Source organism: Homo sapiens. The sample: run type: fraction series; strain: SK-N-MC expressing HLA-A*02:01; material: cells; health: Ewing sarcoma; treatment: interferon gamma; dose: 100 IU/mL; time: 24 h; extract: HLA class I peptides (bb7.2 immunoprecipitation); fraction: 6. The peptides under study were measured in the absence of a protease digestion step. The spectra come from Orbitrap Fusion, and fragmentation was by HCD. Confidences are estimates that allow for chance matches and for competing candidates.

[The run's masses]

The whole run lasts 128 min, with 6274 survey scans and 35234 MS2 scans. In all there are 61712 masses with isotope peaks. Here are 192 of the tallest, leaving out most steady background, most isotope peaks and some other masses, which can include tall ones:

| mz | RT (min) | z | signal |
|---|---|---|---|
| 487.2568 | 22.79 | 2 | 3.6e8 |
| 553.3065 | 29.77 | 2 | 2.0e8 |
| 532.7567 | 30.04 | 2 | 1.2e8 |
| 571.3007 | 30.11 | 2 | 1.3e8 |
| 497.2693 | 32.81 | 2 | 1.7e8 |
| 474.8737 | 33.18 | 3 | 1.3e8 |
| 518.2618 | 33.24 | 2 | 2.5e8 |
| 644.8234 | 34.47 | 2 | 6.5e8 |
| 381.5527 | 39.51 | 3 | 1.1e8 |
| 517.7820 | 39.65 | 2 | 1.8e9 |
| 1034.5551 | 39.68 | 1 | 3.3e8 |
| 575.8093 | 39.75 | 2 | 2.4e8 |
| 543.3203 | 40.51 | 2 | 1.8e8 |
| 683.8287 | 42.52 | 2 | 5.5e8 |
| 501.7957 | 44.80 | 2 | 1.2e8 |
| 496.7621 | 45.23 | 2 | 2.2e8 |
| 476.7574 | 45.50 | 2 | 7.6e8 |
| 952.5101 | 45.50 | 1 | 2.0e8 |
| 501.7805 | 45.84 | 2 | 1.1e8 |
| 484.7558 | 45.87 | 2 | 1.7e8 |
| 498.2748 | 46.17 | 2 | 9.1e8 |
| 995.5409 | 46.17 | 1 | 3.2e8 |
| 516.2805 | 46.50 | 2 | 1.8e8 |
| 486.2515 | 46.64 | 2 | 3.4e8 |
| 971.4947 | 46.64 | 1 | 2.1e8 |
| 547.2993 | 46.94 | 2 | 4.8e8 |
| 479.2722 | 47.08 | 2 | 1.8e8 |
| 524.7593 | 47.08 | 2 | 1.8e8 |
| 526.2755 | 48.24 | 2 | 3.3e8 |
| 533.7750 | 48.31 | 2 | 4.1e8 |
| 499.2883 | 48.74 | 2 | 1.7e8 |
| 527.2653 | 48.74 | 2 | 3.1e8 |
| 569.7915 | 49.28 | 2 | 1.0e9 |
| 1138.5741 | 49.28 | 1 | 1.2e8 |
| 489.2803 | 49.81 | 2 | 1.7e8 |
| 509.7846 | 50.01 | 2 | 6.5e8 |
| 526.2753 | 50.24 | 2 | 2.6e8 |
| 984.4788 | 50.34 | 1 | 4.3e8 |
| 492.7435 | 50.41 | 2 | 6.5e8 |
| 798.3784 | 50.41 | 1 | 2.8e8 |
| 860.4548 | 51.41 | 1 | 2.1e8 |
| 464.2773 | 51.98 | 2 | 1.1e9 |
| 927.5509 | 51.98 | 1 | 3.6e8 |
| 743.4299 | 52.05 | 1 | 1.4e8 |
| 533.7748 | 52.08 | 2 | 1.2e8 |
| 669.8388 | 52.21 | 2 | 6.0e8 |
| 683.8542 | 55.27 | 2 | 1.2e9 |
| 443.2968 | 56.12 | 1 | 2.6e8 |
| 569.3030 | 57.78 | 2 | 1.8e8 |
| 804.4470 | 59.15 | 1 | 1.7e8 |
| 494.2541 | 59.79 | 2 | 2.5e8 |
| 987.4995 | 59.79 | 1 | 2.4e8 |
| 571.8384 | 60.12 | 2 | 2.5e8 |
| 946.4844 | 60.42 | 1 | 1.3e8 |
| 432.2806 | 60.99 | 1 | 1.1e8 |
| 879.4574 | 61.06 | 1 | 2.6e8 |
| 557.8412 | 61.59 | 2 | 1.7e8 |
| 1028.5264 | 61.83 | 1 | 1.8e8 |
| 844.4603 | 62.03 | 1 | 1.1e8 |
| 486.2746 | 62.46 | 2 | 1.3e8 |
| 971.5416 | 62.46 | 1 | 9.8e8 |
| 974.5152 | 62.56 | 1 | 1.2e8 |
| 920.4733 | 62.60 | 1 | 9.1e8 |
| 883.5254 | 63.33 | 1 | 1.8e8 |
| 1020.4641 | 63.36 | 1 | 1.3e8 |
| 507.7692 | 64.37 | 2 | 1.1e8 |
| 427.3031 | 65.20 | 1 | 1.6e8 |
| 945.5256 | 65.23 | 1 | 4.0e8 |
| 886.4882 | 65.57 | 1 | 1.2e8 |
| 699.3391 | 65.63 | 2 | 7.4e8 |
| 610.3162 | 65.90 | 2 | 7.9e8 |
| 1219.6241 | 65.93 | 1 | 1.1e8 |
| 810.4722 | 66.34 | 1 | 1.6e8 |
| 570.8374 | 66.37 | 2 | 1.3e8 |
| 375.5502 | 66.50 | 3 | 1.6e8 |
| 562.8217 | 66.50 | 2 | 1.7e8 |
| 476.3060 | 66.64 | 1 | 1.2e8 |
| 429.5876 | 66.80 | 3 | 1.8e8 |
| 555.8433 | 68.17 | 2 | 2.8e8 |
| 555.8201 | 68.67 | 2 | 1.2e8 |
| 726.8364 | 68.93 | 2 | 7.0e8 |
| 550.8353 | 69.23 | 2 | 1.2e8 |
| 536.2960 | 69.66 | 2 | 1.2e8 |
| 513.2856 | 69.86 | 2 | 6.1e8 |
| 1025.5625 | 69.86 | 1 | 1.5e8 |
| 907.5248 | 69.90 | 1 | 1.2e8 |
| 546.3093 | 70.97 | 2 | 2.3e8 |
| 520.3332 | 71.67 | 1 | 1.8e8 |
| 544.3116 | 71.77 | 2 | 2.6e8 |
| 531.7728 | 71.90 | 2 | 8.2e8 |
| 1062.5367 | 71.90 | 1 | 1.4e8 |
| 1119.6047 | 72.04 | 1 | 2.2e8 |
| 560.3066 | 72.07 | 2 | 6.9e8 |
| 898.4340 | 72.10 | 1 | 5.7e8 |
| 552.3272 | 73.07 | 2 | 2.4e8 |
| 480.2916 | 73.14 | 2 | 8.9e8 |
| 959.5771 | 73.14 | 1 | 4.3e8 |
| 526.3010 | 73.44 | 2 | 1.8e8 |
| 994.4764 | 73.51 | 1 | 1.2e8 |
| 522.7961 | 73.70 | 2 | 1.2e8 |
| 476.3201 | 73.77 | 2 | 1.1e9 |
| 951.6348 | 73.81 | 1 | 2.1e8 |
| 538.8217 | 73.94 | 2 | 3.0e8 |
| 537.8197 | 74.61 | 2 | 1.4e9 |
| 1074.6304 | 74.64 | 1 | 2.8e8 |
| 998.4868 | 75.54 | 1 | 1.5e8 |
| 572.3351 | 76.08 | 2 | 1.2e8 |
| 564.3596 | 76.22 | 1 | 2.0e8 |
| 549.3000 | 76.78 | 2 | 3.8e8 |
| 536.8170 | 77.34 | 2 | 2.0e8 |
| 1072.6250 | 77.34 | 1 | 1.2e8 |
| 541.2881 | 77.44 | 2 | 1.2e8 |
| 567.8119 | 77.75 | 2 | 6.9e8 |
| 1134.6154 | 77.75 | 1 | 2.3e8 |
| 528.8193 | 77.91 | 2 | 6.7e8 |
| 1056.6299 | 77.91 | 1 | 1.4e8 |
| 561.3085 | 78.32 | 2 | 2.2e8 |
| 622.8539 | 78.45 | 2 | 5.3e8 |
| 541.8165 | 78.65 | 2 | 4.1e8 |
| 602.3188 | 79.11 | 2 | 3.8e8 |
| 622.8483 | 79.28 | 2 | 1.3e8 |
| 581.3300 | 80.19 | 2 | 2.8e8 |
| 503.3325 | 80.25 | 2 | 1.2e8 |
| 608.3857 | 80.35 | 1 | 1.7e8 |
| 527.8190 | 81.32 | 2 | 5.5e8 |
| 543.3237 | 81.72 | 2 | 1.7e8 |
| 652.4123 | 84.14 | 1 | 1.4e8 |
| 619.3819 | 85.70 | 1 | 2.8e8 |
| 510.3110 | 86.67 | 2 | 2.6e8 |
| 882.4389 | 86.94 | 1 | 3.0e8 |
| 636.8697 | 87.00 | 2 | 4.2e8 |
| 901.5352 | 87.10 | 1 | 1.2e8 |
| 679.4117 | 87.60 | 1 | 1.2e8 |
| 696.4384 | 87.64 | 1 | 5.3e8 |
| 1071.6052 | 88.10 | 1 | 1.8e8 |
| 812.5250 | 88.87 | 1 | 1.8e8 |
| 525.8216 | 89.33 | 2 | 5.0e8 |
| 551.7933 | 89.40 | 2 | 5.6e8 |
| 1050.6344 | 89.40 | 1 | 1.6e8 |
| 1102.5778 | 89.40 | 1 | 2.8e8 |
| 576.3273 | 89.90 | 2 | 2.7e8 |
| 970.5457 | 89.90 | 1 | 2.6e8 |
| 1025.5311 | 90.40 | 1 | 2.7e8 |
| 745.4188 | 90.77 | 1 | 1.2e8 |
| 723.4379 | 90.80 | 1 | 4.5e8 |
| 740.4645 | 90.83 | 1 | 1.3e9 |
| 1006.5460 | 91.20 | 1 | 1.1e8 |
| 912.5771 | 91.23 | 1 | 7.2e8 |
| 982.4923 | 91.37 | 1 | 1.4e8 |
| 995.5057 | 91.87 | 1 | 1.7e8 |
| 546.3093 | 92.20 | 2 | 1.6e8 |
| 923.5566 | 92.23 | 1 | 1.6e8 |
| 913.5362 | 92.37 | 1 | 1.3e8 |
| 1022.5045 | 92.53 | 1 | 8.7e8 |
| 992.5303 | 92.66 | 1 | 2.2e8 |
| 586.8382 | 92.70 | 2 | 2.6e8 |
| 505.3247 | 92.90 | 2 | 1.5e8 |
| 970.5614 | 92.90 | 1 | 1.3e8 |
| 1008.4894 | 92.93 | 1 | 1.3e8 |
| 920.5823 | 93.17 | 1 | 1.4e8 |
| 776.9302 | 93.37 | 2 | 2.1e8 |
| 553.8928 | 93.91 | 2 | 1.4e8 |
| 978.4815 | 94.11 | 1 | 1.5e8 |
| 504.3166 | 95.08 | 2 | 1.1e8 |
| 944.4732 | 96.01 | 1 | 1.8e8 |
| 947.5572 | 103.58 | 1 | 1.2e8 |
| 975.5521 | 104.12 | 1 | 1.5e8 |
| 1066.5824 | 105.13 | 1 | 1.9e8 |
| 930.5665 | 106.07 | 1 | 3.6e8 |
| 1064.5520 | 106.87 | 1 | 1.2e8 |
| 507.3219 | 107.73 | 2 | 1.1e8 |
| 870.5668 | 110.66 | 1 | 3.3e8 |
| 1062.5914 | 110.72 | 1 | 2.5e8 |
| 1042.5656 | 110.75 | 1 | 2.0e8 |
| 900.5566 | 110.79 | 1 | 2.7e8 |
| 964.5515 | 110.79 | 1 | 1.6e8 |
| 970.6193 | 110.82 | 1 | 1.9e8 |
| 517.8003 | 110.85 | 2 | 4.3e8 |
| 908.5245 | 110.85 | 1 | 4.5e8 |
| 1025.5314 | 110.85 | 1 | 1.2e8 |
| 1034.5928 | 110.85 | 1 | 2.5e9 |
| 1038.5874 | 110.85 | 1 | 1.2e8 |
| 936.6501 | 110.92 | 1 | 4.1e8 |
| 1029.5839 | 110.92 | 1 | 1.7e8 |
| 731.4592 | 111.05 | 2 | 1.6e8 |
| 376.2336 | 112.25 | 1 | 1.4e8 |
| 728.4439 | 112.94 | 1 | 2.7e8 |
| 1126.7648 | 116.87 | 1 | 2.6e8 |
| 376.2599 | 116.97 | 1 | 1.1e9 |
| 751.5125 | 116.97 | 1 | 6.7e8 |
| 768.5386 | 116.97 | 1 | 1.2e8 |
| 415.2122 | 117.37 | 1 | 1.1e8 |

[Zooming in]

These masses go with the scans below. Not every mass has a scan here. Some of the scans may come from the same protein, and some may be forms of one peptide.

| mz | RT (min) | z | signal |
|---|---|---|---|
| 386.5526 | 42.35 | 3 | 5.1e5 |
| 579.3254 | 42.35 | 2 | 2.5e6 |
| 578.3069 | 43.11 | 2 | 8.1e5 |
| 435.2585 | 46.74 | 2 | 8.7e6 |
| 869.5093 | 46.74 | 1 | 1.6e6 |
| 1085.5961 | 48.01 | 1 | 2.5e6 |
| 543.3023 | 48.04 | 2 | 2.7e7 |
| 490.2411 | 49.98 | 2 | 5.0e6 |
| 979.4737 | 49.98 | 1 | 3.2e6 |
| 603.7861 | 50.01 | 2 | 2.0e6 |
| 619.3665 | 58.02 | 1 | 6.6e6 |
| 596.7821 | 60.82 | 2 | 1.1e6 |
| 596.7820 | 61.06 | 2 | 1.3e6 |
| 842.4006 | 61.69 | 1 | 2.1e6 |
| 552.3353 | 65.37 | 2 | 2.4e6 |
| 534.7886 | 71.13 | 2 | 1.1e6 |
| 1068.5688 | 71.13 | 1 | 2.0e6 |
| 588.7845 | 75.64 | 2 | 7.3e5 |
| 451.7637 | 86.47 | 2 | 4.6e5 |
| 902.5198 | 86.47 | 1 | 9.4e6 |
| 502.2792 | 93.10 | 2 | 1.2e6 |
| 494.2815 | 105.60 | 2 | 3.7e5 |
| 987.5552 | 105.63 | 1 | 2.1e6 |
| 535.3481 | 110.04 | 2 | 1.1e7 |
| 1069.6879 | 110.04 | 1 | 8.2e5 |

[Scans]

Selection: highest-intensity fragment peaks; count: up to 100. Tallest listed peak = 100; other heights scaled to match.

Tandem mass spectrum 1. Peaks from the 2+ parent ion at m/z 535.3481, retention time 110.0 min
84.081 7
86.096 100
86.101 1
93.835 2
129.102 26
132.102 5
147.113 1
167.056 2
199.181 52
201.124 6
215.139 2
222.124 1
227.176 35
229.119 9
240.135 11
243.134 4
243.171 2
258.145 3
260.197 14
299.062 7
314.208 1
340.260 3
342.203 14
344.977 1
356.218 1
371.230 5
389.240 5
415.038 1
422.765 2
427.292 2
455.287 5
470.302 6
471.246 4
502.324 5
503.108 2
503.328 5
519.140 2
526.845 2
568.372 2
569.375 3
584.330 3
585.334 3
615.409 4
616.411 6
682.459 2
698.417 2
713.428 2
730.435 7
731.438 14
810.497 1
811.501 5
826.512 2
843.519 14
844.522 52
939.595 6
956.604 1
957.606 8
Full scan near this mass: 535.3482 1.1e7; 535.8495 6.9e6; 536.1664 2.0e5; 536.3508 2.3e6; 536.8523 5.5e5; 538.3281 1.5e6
Annotated peaks: 132.102 is y1 | 260.197 is y2 | 389.240 is y3 | 502.324 is y4 | 615.409 is y5 | 730.435 is y6 | 843.519 is y7 | 956.604 is y8 | 227.176 is b2 | 340.260 is b3 | 455.287 is b4 | 568.372 is b5 | 810.497 is b7 | 243.171 is y2-NH3 | 371.230 is y3-H2O | 199.181 is a2 | 427.292 is a4 | 201.124 is internal-LD-CO | 215.139 is internal-LE-CO | 229.119 is internal-LD | 240.135 is internal-EK-H2O | 243.134 is internal-LE | 258.145 is internal-EK | 342.203 is internal-LLD | 356.218 is internal-ILE | 471.246 is internal-DILE | 84.081 is immonium K-NH3 | 86.096 is immonium L/I
Sequence: LLLDILEKL
Conf.: very strong, 99%

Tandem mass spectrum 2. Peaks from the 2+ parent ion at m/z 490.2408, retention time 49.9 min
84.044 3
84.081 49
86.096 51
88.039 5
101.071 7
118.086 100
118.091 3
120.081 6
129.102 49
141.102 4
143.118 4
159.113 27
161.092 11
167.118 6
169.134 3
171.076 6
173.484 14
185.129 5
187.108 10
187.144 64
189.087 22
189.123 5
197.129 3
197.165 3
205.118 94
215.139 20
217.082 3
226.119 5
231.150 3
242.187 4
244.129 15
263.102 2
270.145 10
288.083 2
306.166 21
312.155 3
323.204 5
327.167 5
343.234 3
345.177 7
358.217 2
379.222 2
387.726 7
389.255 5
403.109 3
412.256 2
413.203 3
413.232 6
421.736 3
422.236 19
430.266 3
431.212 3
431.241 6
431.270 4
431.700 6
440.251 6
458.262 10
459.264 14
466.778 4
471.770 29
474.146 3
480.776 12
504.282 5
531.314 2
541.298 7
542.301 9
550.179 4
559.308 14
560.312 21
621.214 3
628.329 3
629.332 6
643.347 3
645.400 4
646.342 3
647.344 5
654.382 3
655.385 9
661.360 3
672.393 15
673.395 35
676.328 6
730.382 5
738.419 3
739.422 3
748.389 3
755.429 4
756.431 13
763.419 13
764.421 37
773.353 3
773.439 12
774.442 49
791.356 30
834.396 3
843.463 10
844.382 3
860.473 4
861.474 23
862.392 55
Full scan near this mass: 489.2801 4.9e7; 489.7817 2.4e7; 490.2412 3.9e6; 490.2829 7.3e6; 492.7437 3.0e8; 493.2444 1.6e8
Annotated peaks: 118.086 is y1 | 189.123 is y2 | 242.187 is b2 | 389.255 is b3 | 504.282 is b4 | 676.328 is b6 | 791.356 is b7 | 862.392 is b8 | 431.700 is b8++ | 244.129 is b4-NH3++ | 773.353 is b7-H2O | 844.382 is b8-H2O | 834.396 is a8 | 288.083 is internal-DGD | 403.109 is internal-DGDD | 84.081 is immonium K-NH3 | 86.096 is immonium L/I | 88.039 is immonium D | 120.081 is immonium F
Sequence: KIFDGDDAV
Conf.: very strong, 99%
Probable second peptide in the scan: TLKDTITSV, charge 2, m/z 489.28; its peaks: 205.118 is y2 | 215.139 is b2 | 306.166 is y3 | 343.234 is b3 | 458.262 is b4 | 559.308 is b5 | 672.393 is b6 | 763.419 is y7 | 773.439 is b7 | 860.473 is b8

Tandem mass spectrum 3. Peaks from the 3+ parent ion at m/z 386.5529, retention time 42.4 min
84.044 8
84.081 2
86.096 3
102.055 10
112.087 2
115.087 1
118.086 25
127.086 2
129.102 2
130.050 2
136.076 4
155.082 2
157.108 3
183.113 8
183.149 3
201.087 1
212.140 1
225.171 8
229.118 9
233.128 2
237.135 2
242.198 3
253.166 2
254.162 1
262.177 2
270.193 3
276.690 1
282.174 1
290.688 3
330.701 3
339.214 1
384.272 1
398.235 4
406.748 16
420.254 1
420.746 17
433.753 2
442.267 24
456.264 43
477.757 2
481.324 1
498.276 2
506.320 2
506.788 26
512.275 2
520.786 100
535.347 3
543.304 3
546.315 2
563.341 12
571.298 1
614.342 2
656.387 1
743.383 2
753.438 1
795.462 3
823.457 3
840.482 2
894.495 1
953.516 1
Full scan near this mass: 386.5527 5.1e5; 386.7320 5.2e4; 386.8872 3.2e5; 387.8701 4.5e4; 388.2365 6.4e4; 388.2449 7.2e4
Annotated peaks: 118.086 is y1 | 270.193 is b2 | 262.177 is b4++ | 290.688 is b5++ | 339.214 is b6++ | 840.482 is b7 | 420.746 is b7++ | 456.264 is b8++ | 520.786 is b9++ | 229.118 is y2-H2O | 253.166 is b2-NH3 | 127.086 is b2-NH3++ | 506.320 is b4-NH3 | 563.341 is b5-NH3 | 282.174 is b5-NH3++ | 330.701 is b6-NH3++ | 823.457 is b7-NH3 | 894.495 is b8-NH3 | 512.275 is b9-NH3++ | 242.198 is a2 | 155.082 is internal-GP | 201.087 is internal-AE | 254.162 is internal-PR | 571.298 is internal-PRGPY | 84.044 is immonium E-H2O | 86.096 is immonium L/I | 102.055 is immonium E | 112.087 is immonium R-NH3 | 136.076 is immonium Y
Sequence: RIPRGPYAEV
Conf.: very strong, 99%

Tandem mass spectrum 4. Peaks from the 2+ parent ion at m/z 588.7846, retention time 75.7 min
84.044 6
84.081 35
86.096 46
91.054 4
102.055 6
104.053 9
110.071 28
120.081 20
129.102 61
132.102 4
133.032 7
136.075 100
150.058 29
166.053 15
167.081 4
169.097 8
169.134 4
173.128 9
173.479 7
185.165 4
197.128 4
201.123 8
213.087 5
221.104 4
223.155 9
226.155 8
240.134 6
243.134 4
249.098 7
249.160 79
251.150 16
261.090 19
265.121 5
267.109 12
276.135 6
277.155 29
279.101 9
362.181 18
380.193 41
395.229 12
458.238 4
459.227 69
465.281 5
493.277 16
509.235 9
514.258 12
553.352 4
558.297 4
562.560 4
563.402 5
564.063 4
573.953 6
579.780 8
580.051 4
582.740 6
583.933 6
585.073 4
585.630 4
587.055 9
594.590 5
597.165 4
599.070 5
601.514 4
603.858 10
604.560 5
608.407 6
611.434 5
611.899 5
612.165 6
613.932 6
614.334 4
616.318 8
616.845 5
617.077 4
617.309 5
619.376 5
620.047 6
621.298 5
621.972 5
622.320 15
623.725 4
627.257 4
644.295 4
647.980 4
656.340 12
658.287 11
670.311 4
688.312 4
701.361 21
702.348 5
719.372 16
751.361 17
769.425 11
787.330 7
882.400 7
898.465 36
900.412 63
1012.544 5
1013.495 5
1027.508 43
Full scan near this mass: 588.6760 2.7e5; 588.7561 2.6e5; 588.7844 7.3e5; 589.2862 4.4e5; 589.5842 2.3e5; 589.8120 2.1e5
Annotated peaks: 150.058 is y1 | 279.101 is y2 | 658.287 is y5 | 787.330 is y6 | 900.412 is y7 | 1013.495 is y8 | 277.155 is b2 | 656.340 is b5 | 769.425 is b6 | 898.465 is b7 | 1027.508 is b8 | 514.258 is b8++ | 261.090 is y2-H2O | 882.400 is y7-H2O | 249.160 is a2 | 579.780 is parent-H2O++ | 223.155 is internal-HL-CO | 243.134 is internal-LE | 249.098 is internal-EH-H2O | 251.150 is internal-HL | 267.109 is internal-EH | 362.181 is internal-LEH-H2O | 380.193 is internal-LEH | 493.277 is internal-ILEH | 509.235 is internal-EHLE | 84.044 is immonium E-H2O | 86.096 is immonium L/I | 102.055 is immonium E | 104.053 is immonium M | 110.071 is immonium H | 136.075 is immonium Y
Sequence: YILEHLEEM
Conf.: very strong, 99%
Probable second peptide in the scan: SLFQGSVPPVM[Oxidation], charge 2, m/z 589.30; its peaks: 166.053 is y1 | 201.123 is b2 | 265.121 is y2 | 459.227 is y4 | 558.297 is y5 | 702.348 is y7 | 719.372 is b7 | 1012.544 is b10

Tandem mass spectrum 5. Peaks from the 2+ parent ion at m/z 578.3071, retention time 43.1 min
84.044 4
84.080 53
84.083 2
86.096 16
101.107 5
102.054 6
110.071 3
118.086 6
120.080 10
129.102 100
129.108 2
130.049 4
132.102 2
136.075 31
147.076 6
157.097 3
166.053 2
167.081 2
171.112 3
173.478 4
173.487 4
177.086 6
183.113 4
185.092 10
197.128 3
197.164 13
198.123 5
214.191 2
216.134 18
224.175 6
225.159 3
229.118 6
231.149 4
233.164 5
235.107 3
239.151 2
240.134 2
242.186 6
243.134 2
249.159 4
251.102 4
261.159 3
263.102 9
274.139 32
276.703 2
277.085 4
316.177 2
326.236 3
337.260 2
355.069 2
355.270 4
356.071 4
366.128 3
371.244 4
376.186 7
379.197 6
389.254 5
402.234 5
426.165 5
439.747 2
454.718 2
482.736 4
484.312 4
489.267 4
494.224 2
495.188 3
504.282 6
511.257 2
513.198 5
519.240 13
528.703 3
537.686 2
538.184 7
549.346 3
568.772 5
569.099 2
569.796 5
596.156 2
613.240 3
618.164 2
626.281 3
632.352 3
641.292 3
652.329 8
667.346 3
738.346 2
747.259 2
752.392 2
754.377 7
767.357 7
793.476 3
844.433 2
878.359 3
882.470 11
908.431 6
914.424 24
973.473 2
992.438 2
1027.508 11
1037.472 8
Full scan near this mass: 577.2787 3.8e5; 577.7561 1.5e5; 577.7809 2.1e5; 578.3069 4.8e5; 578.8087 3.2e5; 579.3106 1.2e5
Annotated peaks: 177.086 is y2 | 274.139 is y3 | 402.234 is y4 | 489.267 is y5 | 652.329 is y6 | 767.357 is y7 | 914.424 is y8 | 1027.508 is y9 | 242.186 is b2 | 389.254 is b3 | 504.282 is b4 | 667.346 is b5 | 754.377 is b6 | 882.470 is b7 | 224.175 is b2-H2O | 225.159 is b2-NH3 | 371.244 is b3-H2O | 101.107 is a1 | 214.191 is a2 | 569.796 is parent-NH3++ | 366.128 is internal-DYS | 376.186 is internal-LFD | 379.197 is internal-YSK | 426.165 is internal-FDY | 494.224 is internal-DYSK | 513.198 is internal-FDYS | 84.080 is immonium K-NH3 | 86.096 is immonium L/I | 120.080 is immonium F | 136.075 is immonium Y
Sequence: KLFDYSKPSA
Conf.: very strong, 99%

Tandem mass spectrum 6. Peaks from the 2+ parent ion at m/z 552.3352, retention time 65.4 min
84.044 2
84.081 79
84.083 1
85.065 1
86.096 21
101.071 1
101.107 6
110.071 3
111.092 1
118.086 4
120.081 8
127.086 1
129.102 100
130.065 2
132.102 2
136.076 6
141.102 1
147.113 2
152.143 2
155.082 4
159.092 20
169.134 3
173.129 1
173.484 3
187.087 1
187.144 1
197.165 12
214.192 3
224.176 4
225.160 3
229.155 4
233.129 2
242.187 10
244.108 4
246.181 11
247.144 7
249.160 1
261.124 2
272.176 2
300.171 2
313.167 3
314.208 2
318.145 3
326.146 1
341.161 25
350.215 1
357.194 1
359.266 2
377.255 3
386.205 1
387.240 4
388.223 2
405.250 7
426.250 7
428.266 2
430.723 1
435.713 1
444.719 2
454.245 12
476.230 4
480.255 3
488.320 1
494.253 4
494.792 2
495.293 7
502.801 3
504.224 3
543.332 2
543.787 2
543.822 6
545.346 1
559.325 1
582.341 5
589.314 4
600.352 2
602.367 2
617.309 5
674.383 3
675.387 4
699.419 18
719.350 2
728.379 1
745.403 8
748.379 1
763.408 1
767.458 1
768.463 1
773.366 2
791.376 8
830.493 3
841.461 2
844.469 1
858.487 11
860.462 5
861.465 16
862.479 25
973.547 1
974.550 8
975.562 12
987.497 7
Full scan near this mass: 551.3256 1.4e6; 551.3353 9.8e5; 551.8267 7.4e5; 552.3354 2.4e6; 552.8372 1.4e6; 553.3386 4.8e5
Annotated peaks: 118.086 is y1 | 246.181 is y2 | 359.266 is y3 | 545.346 is y4 | 602.367 is y5 | 699.419 is y6 | 350.215 is y6++ | 862.479 is y7 | 975.562 is y8 | 242.187 is b2 | 405.250 is b3 | 559.325 is b5 | 745.403 is b6 | 858.487 is b7 | 229.155 is y2-NH3 | 224.176 is b2-H2O | 225.160 is b2-NH3 | 387.240 is b3-H2O | 388.223 is b3-NH3 | 728.379 is b6-NH3 | 841.461 is b7-NH3 | 101.107 is a1 | 214.192 is a2 | 377.255 is a3 | 830.493 is a7 | 543.332 is parent-H2O++ | 543.822 is parent-NH3++ | 318.145 is internal-YPG | 341.161 is internal-PGW | 357.194 is internal-GWL | 454.245 is internal-PGWL | 504.224 is internal-YPGW | 582.341 is internal-PGWLK | 84.081 is immonium K-NH3 | 86.096 is immonium L/I | 136.076 is immonium Y | 159.092 is immonium W
Sequence: KIYPGWLKV
Conf.: very strong, 99%
Probable second peptide in the scan: KLWADRISL, charge 2, m/z 551.32; its peaks: 132.102 is y1 | 428.266 is b3 | 488.320 is y4 | 674.383 is y6 | 860.462 is y7 | 973.547 is y8

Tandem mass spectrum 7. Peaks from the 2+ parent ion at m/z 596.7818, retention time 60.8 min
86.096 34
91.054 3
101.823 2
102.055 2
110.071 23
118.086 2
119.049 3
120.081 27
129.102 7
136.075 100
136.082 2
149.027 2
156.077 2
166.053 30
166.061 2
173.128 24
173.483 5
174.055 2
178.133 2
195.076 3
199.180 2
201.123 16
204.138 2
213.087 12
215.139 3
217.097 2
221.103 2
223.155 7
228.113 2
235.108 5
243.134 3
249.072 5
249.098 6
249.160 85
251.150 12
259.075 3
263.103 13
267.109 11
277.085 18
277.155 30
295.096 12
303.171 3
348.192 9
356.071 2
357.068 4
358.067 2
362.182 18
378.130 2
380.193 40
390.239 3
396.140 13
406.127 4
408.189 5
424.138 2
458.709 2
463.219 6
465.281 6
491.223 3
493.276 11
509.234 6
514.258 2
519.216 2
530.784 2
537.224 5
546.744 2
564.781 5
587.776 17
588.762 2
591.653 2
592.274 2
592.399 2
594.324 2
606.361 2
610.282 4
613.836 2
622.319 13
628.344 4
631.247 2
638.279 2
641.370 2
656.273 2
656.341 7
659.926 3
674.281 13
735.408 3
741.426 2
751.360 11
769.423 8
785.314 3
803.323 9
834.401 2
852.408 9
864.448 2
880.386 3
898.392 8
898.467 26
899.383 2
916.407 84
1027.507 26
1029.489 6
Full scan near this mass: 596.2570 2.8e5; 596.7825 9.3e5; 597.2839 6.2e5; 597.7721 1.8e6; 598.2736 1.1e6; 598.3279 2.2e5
Compared with scan 4, the neutral mass is about 15.99 Da heavier. Recurring here: that scan's b2, b5, b6, b7, b8 and b8++. Moved by the same mass: scan 4's y1 to 166.053, y2 to 295.096, y5 to 674.281, y6 to 803.323, y7 to 916.407.
Annotated peaks: 166.053 is y1 | 295.096 is y2 | 424.138 is y3 | 537.224 is y4 | 674.281 is y5 | 803.323 is y6 | 916.407 is y7 | 458.709 is y7++ | 1029.489 is y8 | 277.155 is b2 | 390.239 is b3 | 656.341 is b5 | 769.423 is b6 | 898.467 is b7 | 1027.507 is b8 | 514.258 is b8++ | 277.085 is y2-H2O | 406.127 is y3-H2O | 519.216 is y4-H2O | 610.282 is y5-CH4SO | 656.273 is y5-H2O | 785.314 is y6-H2O | 852.408 is y7-CH4SO | 898.392 is y7-H2O | 249.160 is a2 | 628.344 is a5 | 741.426 is a6 | 564.781 is parent-CH4SO++ | 587.776 is parent-H2O++ | 215.139 is internal-LE-CO | 223.155 is internal-HL-CO | 243.134 is internal-LE | 249.098 is internal-EH-H2O | 251.150 is internal-HL | 267.109 is internal-EH | 362.182 is internal-LEH-H2O | 380.193 is internal-LEH | 493.276 is internal-ILEH | 509.234 is internal-EHLE | 86.096 is immonium L/I | 102.055 is immonium E | 110.071 is immonium H | 136.075 is immonium Y
Sequence: YILEHLEEM[Oxidation]
Conf.: very strong, 99%

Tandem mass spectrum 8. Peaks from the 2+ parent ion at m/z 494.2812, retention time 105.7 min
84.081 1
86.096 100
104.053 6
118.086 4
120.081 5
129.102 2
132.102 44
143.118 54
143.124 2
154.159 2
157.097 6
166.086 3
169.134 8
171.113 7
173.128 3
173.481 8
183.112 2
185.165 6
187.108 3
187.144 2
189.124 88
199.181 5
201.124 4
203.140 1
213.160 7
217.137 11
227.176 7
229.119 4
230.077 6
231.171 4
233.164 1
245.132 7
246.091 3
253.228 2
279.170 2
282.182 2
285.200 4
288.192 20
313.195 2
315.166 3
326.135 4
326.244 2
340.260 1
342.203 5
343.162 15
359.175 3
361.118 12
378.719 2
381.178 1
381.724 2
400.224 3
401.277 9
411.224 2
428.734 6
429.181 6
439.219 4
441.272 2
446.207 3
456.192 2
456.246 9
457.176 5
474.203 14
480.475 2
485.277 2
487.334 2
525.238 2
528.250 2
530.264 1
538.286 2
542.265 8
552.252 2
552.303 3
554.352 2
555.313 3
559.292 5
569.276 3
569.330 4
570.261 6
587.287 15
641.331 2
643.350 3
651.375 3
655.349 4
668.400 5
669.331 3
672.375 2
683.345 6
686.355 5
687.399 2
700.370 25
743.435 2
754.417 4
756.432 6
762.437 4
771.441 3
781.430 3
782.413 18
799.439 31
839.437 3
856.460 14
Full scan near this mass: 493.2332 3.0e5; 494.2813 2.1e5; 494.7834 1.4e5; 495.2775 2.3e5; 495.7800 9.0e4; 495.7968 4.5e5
Annotated peaks: 132.102 is y1 | 189.124 is y2 | 288.192 is y3 | 401.277 is y4 | 743.435 is y7 | 245.132 is b2 | 359.175 is b3 | 474.203 is b4 | 587.287 is b5 | 700.370 is b6 | 799.439 is b7 | 856.460 is b8 | 171.113 is y2-H2O | 456.192 is b4-H2O | 457.176 is b4-NH3 | 569.276 is b5-H2O | 570.261 is b5-NH3 | 683.345 is b6-NH3 | 781.430 is b7-H2O | 782.413 is b7-NH3 | 839.437 is b8-NH3 | 217.137 is a2 | 446.207 is a4 | 559.292 is a5 | 672.375 is a6 | 771.441 is a7 | 485.277 is parent-H2O++ | 129.102 is internal-VG-CO | 157.097 is internal-VG | 185.165 is internal-LV-CO | 199.181 is internal-LL-CO | 201.124 is internal-DL-CO | 213.160 is internal-LV | 227.176 is internal-LL | 229.119 is internal-DL | 230.077 is internal-ND | 246.091 is internal-MN | 326.244 is internal-LLV | 342.203 is internal-DLL | 343.162 is internal-NDL | 361.118 is internal-MND | 441.272 is internal-DLLV | 456.246 is internal-NDLL | 86.096 is immonium L/I | 104.053 is immonium M
Sequence: LMNDLLVGI
Conf.: very strong, 99%

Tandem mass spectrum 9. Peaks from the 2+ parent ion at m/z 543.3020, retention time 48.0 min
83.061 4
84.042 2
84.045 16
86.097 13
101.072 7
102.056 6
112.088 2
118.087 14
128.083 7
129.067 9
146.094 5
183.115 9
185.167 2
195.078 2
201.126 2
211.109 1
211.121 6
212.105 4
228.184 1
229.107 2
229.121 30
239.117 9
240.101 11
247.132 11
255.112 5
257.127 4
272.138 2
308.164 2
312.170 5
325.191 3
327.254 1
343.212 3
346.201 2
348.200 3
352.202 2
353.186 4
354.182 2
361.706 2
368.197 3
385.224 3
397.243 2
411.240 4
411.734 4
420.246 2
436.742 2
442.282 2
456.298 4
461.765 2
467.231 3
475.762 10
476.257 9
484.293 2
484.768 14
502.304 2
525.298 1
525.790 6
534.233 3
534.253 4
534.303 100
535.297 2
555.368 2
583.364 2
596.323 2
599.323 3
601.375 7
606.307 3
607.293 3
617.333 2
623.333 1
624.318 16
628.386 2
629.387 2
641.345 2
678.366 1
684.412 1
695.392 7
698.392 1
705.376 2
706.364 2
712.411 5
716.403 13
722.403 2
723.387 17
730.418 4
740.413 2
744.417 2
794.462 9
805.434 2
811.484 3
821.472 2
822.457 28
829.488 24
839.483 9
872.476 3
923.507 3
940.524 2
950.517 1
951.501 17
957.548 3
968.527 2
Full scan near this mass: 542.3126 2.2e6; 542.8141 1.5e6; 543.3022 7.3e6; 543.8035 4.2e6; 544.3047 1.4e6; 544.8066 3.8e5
Annotated peaks: 118.087 is y1 | 247.132 is y2 | 346.201 is y3 | 601.375 is y5 | 716.403 is y6 | 829.488 is y7 | 957.548 is y8 | 257.127 is b2 | 641.345 is b5 | 740.413 is b6 | 839.483 is b7 | 420.246 is b7++ | 968.527 is b8 | 484.768 is b8++ | 229.121 is y2-H2O | 583.364 is y5-H2O | 698.392 is y6-H2O | 811.484 is y7-H2O | 940.524 is y8-NH3 | 239.117 is b2-H2O | 240.101 is b2-NH3 | 352.202 is b3-H2O | 353.186 is b3-NH3 | 467.231 is b4-H2O | 623.333 is b5-H2O | 624.318 is b5-NH3 | 312.170 is b5-H2O++ | 722.403 is b6-H2O | 723.387 is b6-NH3 | 361.706 is b6-H2O++ | 821.472 is b7-H2O | 822.457 is b7-NH3 | 411.240 is b7-H2O++ | 411.734 is b7-NH3++ | 950.517 is b8-H2O | 951.501 is b8-NH3 | 475.762 is b8-H2O++ | 476.257 is b8-NH3++ | 101.072 is a1 | 534.303 is parent-H2O++ | 272.138 is internal-DR | 385.224 is internal-IDR | 484.293 is internal-IDRV | 84.045 is immonium E-H2O | 86.097 is immonium L/I | 102.056 is immonium E | 112.088 is immonium R-NH3
Sequence: QQIDRVVEV
Conf.: very strong, 99%

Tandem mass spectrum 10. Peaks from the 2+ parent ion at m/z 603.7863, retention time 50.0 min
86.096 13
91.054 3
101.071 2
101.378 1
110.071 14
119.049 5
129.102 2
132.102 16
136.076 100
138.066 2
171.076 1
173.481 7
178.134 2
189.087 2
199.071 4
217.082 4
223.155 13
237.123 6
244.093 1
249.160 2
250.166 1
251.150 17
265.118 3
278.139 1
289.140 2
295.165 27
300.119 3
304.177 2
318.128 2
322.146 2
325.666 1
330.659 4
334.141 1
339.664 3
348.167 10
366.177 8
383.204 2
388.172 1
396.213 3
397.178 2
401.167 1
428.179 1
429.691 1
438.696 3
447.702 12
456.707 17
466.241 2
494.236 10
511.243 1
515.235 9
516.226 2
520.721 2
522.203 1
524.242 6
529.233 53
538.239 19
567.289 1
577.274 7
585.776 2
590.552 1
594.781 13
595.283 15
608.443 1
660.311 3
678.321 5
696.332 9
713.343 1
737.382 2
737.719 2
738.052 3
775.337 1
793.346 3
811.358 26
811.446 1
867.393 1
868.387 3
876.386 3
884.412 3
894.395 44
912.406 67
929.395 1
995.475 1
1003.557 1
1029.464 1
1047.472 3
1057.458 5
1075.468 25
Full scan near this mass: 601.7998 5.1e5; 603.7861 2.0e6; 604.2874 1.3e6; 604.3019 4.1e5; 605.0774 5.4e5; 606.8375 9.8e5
Annotated peaks: 132.102 is y1 | 295.165 is y2 | 396.213 is y3 | 511.243 is y4 | 251.150 is b2 | 366.177 is b3 | 494.236 is b4 | 595.283 is b5 | 696.332 is b6 | 811.358 is b7 | 912.406 is b8 | 456.707 is b8++ | 1075.468 is b9 | 538.239 is b9++ | 348.167 is b3-H2O | 577.274 is b5-H2O | 289.140 is b5-H2O++ | 678.321 is b6-H2O | 339.664 is b6-H2O++ | 793.346 is b7-H2O | 397.178 is b7-H2O++ | 894.395 is b8-H2O | 447.702 is b8-H2O++ | 1057.458 is b9-H2O | 529.233 is b9-H2O++ | 223.155 is a2 | 466.241 is a4 | 567.289 is a5 | 884.412 is a8 | 1047.472 is a9 | 594.781 is parent-H2O++ | 189.087 is internal-TD-CO | 199.071 is internal-TD-H2O | 217.082 is internal-TD | 237.123 is internal-TY-CO | 244.093 is internal-DQ | 265.118 is internal-TY | 300.119 is internal-TTD-H2O | 318.128 is internal-TTD | 86.096 is immonium L/I | 101.071 is immonium Q | 110.071 is immonium H | 136.076 is immonium Y
Sequence: HLDQTTDTYL
Conf.: very strong, 99%

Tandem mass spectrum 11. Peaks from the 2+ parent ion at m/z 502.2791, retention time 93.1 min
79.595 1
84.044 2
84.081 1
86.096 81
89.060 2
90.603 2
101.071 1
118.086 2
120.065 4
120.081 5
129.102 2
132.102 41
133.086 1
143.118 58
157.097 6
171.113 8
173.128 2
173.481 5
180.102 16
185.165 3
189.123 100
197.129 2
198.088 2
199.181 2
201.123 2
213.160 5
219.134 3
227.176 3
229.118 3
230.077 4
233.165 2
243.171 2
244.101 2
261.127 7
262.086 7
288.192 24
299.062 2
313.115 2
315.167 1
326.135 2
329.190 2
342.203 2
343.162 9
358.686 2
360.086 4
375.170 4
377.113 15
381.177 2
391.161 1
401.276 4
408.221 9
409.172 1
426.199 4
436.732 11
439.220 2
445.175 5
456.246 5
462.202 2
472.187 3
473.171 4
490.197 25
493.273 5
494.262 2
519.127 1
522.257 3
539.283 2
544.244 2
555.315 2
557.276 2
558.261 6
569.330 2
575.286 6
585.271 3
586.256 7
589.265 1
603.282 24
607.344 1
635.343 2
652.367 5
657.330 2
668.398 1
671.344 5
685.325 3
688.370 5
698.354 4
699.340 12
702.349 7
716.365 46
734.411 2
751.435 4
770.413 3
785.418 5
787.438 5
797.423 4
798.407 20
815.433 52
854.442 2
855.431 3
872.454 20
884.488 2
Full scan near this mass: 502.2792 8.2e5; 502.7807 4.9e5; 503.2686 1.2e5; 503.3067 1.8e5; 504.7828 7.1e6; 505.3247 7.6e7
Compared with scan 8, the neutral mass is about 16.00 Da heavier. Recurring here: that scan's y1, y2, y3 and y4. Moved by the same mass: scan 8's b2 to 261.127, b3 to 375.170, b4 to 490.197, b5 to 603.282, b6 to 716.365.
Annotated peaks: 132.102 is y1 | 189.123 is y2 | 288.192 is y3 | 401.276 is y4 | 261.127 is b2 | 375.170 is b3 | 490.197 is b4 | 603.282 is b5 | 716.365 is b6 | 815.433 is b7 | 872.454 is b8 | 171.113 is y2-H2O | 197.129 is b2-CH4SO | 426.199 is b4-CH4SO | 472.187 is b4-H2O | 473.171 is b4-NH3 | 539.283 is b5-CH4SO | 585.271 is b5-H2O | 586.256 is b5-NH3 | 652.367 is b6-CH4SO | 698.354 is b6-H2O | 699.340 is b6-NH3 | 751.435 is b7-CH4SO | 797.423 is b7-H2O | 798.407 is b7-NH3 | 854.442 is b8-H2O | 855.431 is b8-NH3 | 462.202 is a4 | 575.286 is a5 | 688.370 is a6 | 787.438 is a7 | 493.273 is parent-H2O++ | 129.102 is internal-VG-CO | 157.097 is internal-VG | 185.165 is internal-LV-CO | 199.181 is internal-LL-CO | 201.123 is internal-DL-CO | 213.160 is internal-LV | 227.176 is internal-LL | 229.118 is internal-DL | 230.077 is internal-ND | 262.086 is internal-M[Oxidation]N | 342.203 is internal-DLL | 343.162 is internal-NDL | 377.113 is internal-M[Oxidation]ND | 456.246 is internal-NDLL | 86.096 is immonium L/I
Sequence: LM[Oxidation]NDLLVGI
Conf.: very strong, 99%

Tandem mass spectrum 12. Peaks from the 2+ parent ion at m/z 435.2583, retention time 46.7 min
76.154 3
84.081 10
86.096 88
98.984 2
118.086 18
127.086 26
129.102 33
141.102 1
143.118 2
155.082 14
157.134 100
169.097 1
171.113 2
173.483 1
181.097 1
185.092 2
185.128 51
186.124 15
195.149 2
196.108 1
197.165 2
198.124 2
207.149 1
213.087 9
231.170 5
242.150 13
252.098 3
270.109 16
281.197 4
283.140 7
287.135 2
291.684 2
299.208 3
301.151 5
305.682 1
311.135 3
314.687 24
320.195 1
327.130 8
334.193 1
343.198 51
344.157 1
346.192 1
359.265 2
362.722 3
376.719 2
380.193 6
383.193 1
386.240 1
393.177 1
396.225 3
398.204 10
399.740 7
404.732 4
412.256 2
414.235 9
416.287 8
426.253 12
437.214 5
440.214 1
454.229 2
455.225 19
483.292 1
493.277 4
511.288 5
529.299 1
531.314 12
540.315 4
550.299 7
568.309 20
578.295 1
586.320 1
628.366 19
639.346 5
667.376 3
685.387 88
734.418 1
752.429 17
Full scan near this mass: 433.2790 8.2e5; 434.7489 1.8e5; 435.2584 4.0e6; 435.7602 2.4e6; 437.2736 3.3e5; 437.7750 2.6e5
Annotated peaks: 118.086 is y1 | 231.170 is y2 | 359.265 is y3 | 416.287 is y4 | 531.314 is y5 | 628.366 is y6 | 314.687 is y6++ | 685.387 is y7 | 343.198 is y7++ | 399.740 is y8++ | 185.128 is b2 | 242.150 is b3 | 454.229 is b5 | 639.346 is b7 | 752.429 is b8 | 376.719 is b8++ | 305.682 is y6-H2O++ | 667.376 is y7-H2O | 334.193 is y7-H2O++ | 734.418 is b8-H2O | 157.134 is a2 | 426.253 is parent-H2O++ | 127.086 is internal-GP-CO | 143.118 is internal-LG-CO | 155.082 is internal-GP | 171.113 is internal-LG | 185.092 is internal-PD-CO | 186.124 is internal-GK | 213.087 is internal-PD | 270.109 is internal-GPD | 299.208 is internal-GKL | 301.151 is internal-DGK | 327.130 is internal-GPDG | 383.193 is internal-LGPD | 398.204 is internal-PDGK | 414.235 is internal-DGKL | 511.288 is internal-PDGKL | 84.081 is immonium K-NH3 | 86.096 is immonium L/I
Sequence: ALGPDGKLV
Conf.: very strong, 99%

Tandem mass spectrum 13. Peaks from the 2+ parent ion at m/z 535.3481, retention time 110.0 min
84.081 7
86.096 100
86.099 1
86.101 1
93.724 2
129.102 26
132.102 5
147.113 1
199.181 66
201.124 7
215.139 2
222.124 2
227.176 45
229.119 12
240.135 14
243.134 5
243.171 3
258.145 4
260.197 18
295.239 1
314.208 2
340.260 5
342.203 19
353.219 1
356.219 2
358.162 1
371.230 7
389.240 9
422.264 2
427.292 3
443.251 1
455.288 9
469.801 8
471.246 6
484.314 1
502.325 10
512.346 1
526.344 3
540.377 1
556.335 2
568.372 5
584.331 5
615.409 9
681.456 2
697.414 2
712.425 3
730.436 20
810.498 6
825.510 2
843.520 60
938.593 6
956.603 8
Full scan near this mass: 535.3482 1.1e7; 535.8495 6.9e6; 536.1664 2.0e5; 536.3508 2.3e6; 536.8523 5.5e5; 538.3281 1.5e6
The same precursor as scan 1 and at about the same time. Recurring here: scan 1's y1, y2, y3, y4, y5, y6, y7 and y8.
Annotated peaks: 132.102 is y1 | 260.197 is y2 | 389.240 is y3 | 502.325 is y4 | 615.409 is y5 | 730.436 is y6 | 843.520 is y7 | 422.264 is y7++ | 956.603 is y8 | 227.176 is b2 | 340.260 is b3 | 455.288 is b4 | 568.372 is b5 | 681.456 is b6 | 810.498 is b7 | 938.593 is b8 | 469.801 is b8++ | 243.171 is y2-NH3 | 371.230 is y3-H2O | 484.314 is y4-H2O | 712.425 is y6-H2O | 825.510 is y7-H2O | 199.181 is a2 | 427.292 is a4 | 540.377 is a5 | 526.344 is parent-H2O++ | 201.124 is internal-LD-CO | 215.139 is internal-LE-CO | 229.119 is internal-LD | 240.135 is internal-EK-H2O | 243.134 is internal-LE | 258.145 is internal-EK | 342.203 is internal-LLD | 356.219 is internal-ILE | 471.246 is internal-DILE | 84.081 is immonium K-NH3 | 86.096 is immonium L/I
Sequence: LLLDILEKL
Conf.: strong, 95%
Next best: LLLDILKEI [very weak, 5%]

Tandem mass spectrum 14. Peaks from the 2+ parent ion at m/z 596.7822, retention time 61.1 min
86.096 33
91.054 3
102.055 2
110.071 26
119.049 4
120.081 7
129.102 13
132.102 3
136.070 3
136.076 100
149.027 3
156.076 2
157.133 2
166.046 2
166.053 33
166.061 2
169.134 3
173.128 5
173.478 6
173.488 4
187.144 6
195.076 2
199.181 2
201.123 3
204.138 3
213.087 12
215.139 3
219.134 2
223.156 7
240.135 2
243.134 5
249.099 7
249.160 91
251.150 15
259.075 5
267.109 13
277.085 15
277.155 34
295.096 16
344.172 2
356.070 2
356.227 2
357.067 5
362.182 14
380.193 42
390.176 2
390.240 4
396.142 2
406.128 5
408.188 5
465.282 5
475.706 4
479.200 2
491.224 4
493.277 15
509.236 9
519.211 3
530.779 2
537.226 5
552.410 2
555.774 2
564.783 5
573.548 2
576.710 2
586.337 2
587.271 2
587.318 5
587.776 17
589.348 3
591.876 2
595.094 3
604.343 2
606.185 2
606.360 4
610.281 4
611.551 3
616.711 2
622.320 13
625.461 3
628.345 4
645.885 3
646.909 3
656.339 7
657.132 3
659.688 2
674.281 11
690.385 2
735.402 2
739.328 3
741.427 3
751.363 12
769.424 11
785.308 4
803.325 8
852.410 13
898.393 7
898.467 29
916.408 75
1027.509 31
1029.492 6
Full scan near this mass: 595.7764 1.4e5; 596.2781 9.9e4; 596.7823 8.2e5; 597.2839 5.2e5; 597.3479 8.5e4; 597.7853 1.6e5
The same precursor as scan 7 and at about the same time. Shared peaks include scan 7's b8, y1, y2, y4, y5, y6, y7 and y8.
Annotated peaks: 166.053 is y1 | 295.096 is y2 | 537.226 is y4 | 674.281 is y5 | 803.325 is y6 | 916.408 is y7 | 1029.492 is y8 | 277.155 is b2 | 390.240 is b3 | 656.339 is b5 | 769.424 is b6 | 898.467 is b7 | 1027.509 is b8 | 277.085 is y2-H2O | 406.128 is y3-H2O | 519.211 is y4-H2O | 610.281 is y5-CH4SO | 739.328 is y6-CH4SO | 785.308 is y6-H2O | 852.410 is y7-CH4SO | 898.393 is y7-H2O | 249.160 is a2 | 628.345 is a5 | 741.427 is a6 | 564.783 is parent-CH4SO++ | 587.776 is parent-H2O++ | 215.139 is internal-LE-CO | 223.156 is internal-HL-CO | 243.134 is internal-LE | 249.099 is internal-EH-H2O | 251.150 is internal-HL | 267.109 is internal-EH | 362.182 is internal-LEH-H2O | 380.193 is internal-LEH | 493.277 is internal-ILEH | 509.236 is internal-EHLE | 86.096 is immonium L/I | 102.055 is immonium E | 110.071 is immonium H | 136.076 is immonium Y
Sequence: YILEHLEEM[Oxidation]
Conf.: very strong, 99%

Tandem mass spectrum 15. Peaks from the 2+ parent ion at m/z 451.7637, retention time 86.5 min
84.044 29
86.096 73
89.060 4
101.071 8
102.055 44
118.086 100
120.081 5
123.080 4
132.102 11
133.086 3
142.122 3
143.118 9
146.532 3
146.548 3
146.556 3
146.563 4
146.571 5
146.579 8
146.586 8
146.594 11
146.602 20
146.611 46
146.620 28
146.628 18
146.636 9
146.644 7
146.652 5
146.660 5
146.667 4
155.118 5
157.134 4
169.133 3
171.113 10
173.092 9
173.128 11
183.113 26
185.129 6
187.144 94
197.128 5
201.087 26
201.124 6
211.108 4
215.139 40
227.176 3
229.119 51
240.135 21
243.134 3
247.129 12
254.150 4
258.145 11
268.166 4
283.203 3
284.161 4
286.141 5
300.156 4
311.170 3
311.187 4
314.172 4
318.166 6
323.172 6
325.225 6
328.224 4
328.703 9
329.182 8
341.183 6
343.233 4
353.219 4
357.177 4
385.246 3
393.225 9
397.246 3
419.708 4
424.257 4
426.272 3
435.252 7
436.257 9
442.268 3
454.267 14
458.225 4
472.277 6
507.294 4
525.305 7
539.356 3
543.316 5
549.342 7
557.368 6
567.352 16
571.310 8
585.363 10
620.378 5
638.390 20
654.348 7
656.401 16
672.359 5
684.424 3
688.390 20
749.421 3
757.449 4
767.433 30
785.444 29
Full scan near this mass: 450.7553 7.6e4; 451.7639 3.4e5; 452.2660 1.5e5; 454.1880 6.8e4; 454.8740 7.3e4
Annotated peaks: 118.086 is y1 | 247.129 is y2 | 318.166 is y3 | 688.390 is y7 | 215.139 is b2 | 328.224 is b3 | 385.246 is b4 | 472.277 is b5 | 585.363 is b6 | 656.401 is b7 | 785.444 is b8 | 229.119 is y2-H2O | 300.156 is y3-H2O | 197.128 is b2-H2O | 454.267 is b5-H2O | 567.352 is b6-H2O | 638.390 is b7-H2O | 767.433 is b8-H2O | 187.144 is a2 | 557.368 is a6 | 757.449 is a8 | 143.118 is internal-LG-CO | 157.134 is internal-IA-CO | 171.113 is internal-LG | 173.092 is internal-AE-CO | 173.128 is internal-SI-CO | 183.113 is internal-SI-H2O | 185.129 is internal-IA | 201.087 is internal-AE | 201.124 is internal-SI | 227.176 is internal-IL | 240.135 is internal-LGS-H2O | 258.145 is internal-LGS | 314.172 is internal-IAE | 329.182 is internal-GSIA | 84.044 is immonium E-H2O | 86.096 is immonium L/I | 102.055 is immonium E
Sequence: TILGSIAEV
Conf.: very strong, 99%

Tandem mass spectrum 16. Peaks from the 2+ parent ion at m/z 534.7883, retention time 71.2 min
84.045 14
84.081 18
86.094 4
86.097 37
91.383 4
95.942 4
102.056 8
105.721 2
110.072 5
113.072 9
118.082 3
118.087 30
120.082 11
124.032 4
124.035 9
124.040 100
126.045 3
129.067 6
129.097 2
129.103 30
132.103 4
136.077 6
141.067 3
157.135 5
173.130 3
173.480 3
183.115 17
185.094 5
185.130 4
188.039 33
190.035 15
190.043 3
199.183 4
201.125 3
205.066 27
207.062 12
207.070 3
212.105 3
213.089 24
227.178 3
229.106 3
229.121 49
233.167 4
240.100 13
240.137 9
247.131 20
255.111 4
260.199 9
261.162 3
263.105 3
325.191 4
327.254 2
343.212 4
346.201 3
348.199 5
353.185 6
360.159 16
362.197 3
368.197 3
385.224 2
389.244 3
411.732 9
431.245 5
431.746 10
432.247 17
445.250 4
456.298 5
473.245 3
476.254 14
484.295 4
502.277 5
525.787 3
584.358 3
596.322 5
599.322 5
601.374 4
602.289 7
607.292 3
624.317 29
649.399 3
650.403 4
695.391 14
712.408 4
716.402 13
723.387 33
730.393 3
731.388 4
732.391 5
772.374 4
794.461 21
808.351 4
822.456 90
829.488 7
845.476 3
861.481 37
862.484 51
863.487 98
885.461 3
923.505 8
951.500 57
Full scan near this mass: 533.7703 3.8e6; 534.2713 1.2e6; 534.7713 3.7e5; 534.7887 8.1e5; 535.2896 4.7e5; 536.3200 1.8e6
Relative to scan 9, the neutral mass is about 17.03 Da lighter. Recurring here: scan 9's y1, y2, y3, y5, y6 and y7. Shifted by that mass, divided by the ion's charge: scan 9's b2 to 240.100, b5 to 624.317, b6 to 723.387, b7 to 822.456, b7++ to 411.732.
Annotated peaks: 118.087 is y1 | 247.131 is y2 | 346.201 is y3 | 601.374 is y5 | 716.402 is y6 | 829.488 is y7 | 240.100 is b2 | 353.185 is b3 | 624.317 is b5 | 723.387 is b6 | 362.197 is b6++ | 822.456 is b7 | 411.732 is b7++ | 951.500 is b8 | 476.254 is b8++ | 229.121 is y2-H2O | 607.292 is b5-NH3 | 84.045 is a1 | 212.105 is a2 | 325.191 is a3 | 596.322 is a5 | 695.391 is a6 | 794.461 is a7 | 923.505 is a8 | 525.787 is parent-H2O++ | 385.224 is internal-IDR | 484.295 is internal-IDRV | 86.097 is immonium L/I | 102.056 is immonium E
Sequence: [Gln->pyro-Glu]-QQIDRVVEV
Conf.: very strong, 99%

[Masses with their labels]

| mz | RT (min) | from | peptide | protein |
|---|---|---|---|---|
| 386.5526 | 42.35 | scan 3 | RIPRGPYAEV | NAV1 |
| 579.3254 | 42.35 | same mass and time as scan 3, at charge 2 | RIPRGPYAEV | NAV1 |
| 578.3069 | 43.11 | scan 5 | KLFDYSKPSA | CSTF1 |
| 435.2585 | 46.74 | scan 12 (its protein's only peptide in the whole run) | ALGPDGKLV | PREB (rests on one peptide) |
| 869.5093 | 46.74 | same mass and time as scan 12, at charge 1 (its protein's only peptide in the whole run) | ALGPDGKLV | PREB (rests on one peptide) |
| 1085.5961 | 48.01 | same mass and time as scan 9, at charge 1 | QQIDRVVEV | CDKAL1 |
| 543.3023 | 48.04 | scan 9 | QQIDRVVEV | CDKAL1 |
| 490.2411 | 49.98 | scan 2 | KIFDGDDAV | DGKQ |
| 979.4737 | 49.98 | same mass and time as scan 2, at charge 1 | KIFDGDDAV | DGKQ |
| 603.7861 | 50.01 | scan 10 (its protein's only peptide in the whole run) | HLDQTTDTYL | ESPL1 (rests on one peptide) |
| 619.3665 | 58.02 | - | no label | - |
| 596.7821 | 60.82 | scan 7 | YILEHLEEM[Oxidation] | CDKAL1 |
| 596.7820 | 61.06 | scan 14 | YILEHLEEM[Oxidation] | CDKAL1 |
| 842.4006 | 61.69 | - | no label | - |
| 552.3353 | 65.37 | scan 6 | KIYPGWLKV | DGKQ |
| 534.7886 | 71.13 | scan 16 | [Gln->pyro-Glu]-QQIDRVVEV | CDKAL1 |
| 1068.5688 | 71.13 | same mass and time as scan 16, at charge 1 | [Gln->pyro-Glu]-QQIDRVVEV | CDKAL1 |
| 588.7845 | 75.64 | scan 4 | YILEHLEEM | CDKAL1 |
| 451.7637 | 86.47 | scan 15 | TILGSIAEV | THADA |
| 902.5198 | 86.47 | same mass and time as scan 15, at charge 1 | TILGSIAEV | THADA |
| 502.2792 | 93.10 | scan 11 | LM[Oxidation]NDLLVGI | THADA |
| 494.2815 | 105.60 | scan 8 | LMNDLLVGI | THADA |
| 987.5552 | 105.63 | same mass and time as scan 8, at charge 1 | LMNDLLVGI | THADA |
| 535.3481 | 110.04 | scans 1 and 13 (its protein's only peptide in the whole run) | LLLDILEKL | DIAPH3 (rests on one peptide) |
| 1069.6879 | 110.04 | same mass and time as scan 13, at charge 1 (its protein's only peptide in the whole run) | LLLDILEKL | DIAPH3 (rests on one peptide) |

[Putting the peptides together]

- Scans 2 and 6: 2 peptides of Diacylglycerol kinase theta (DGKQ, P52824). These scans cover residues 301-309 and 400-408 of its 942 residues.
- Scans 4, 7, 9, 14 and 16: 2 peptides of Threonylcarbamoyladenosine tRNA methylthiotransferase (CDKAL1, Q5VV42). These scans cover residues 158-166 and 297-305 of its 579 residues.
- Scans 8, 11 and 15: 2 peptides of tRNA (32-2'-O)-methyltransferase regulator THADA (THADA, Q6YHU6). These scans cover residues 190-198 and 757-765 of its 1953 residues.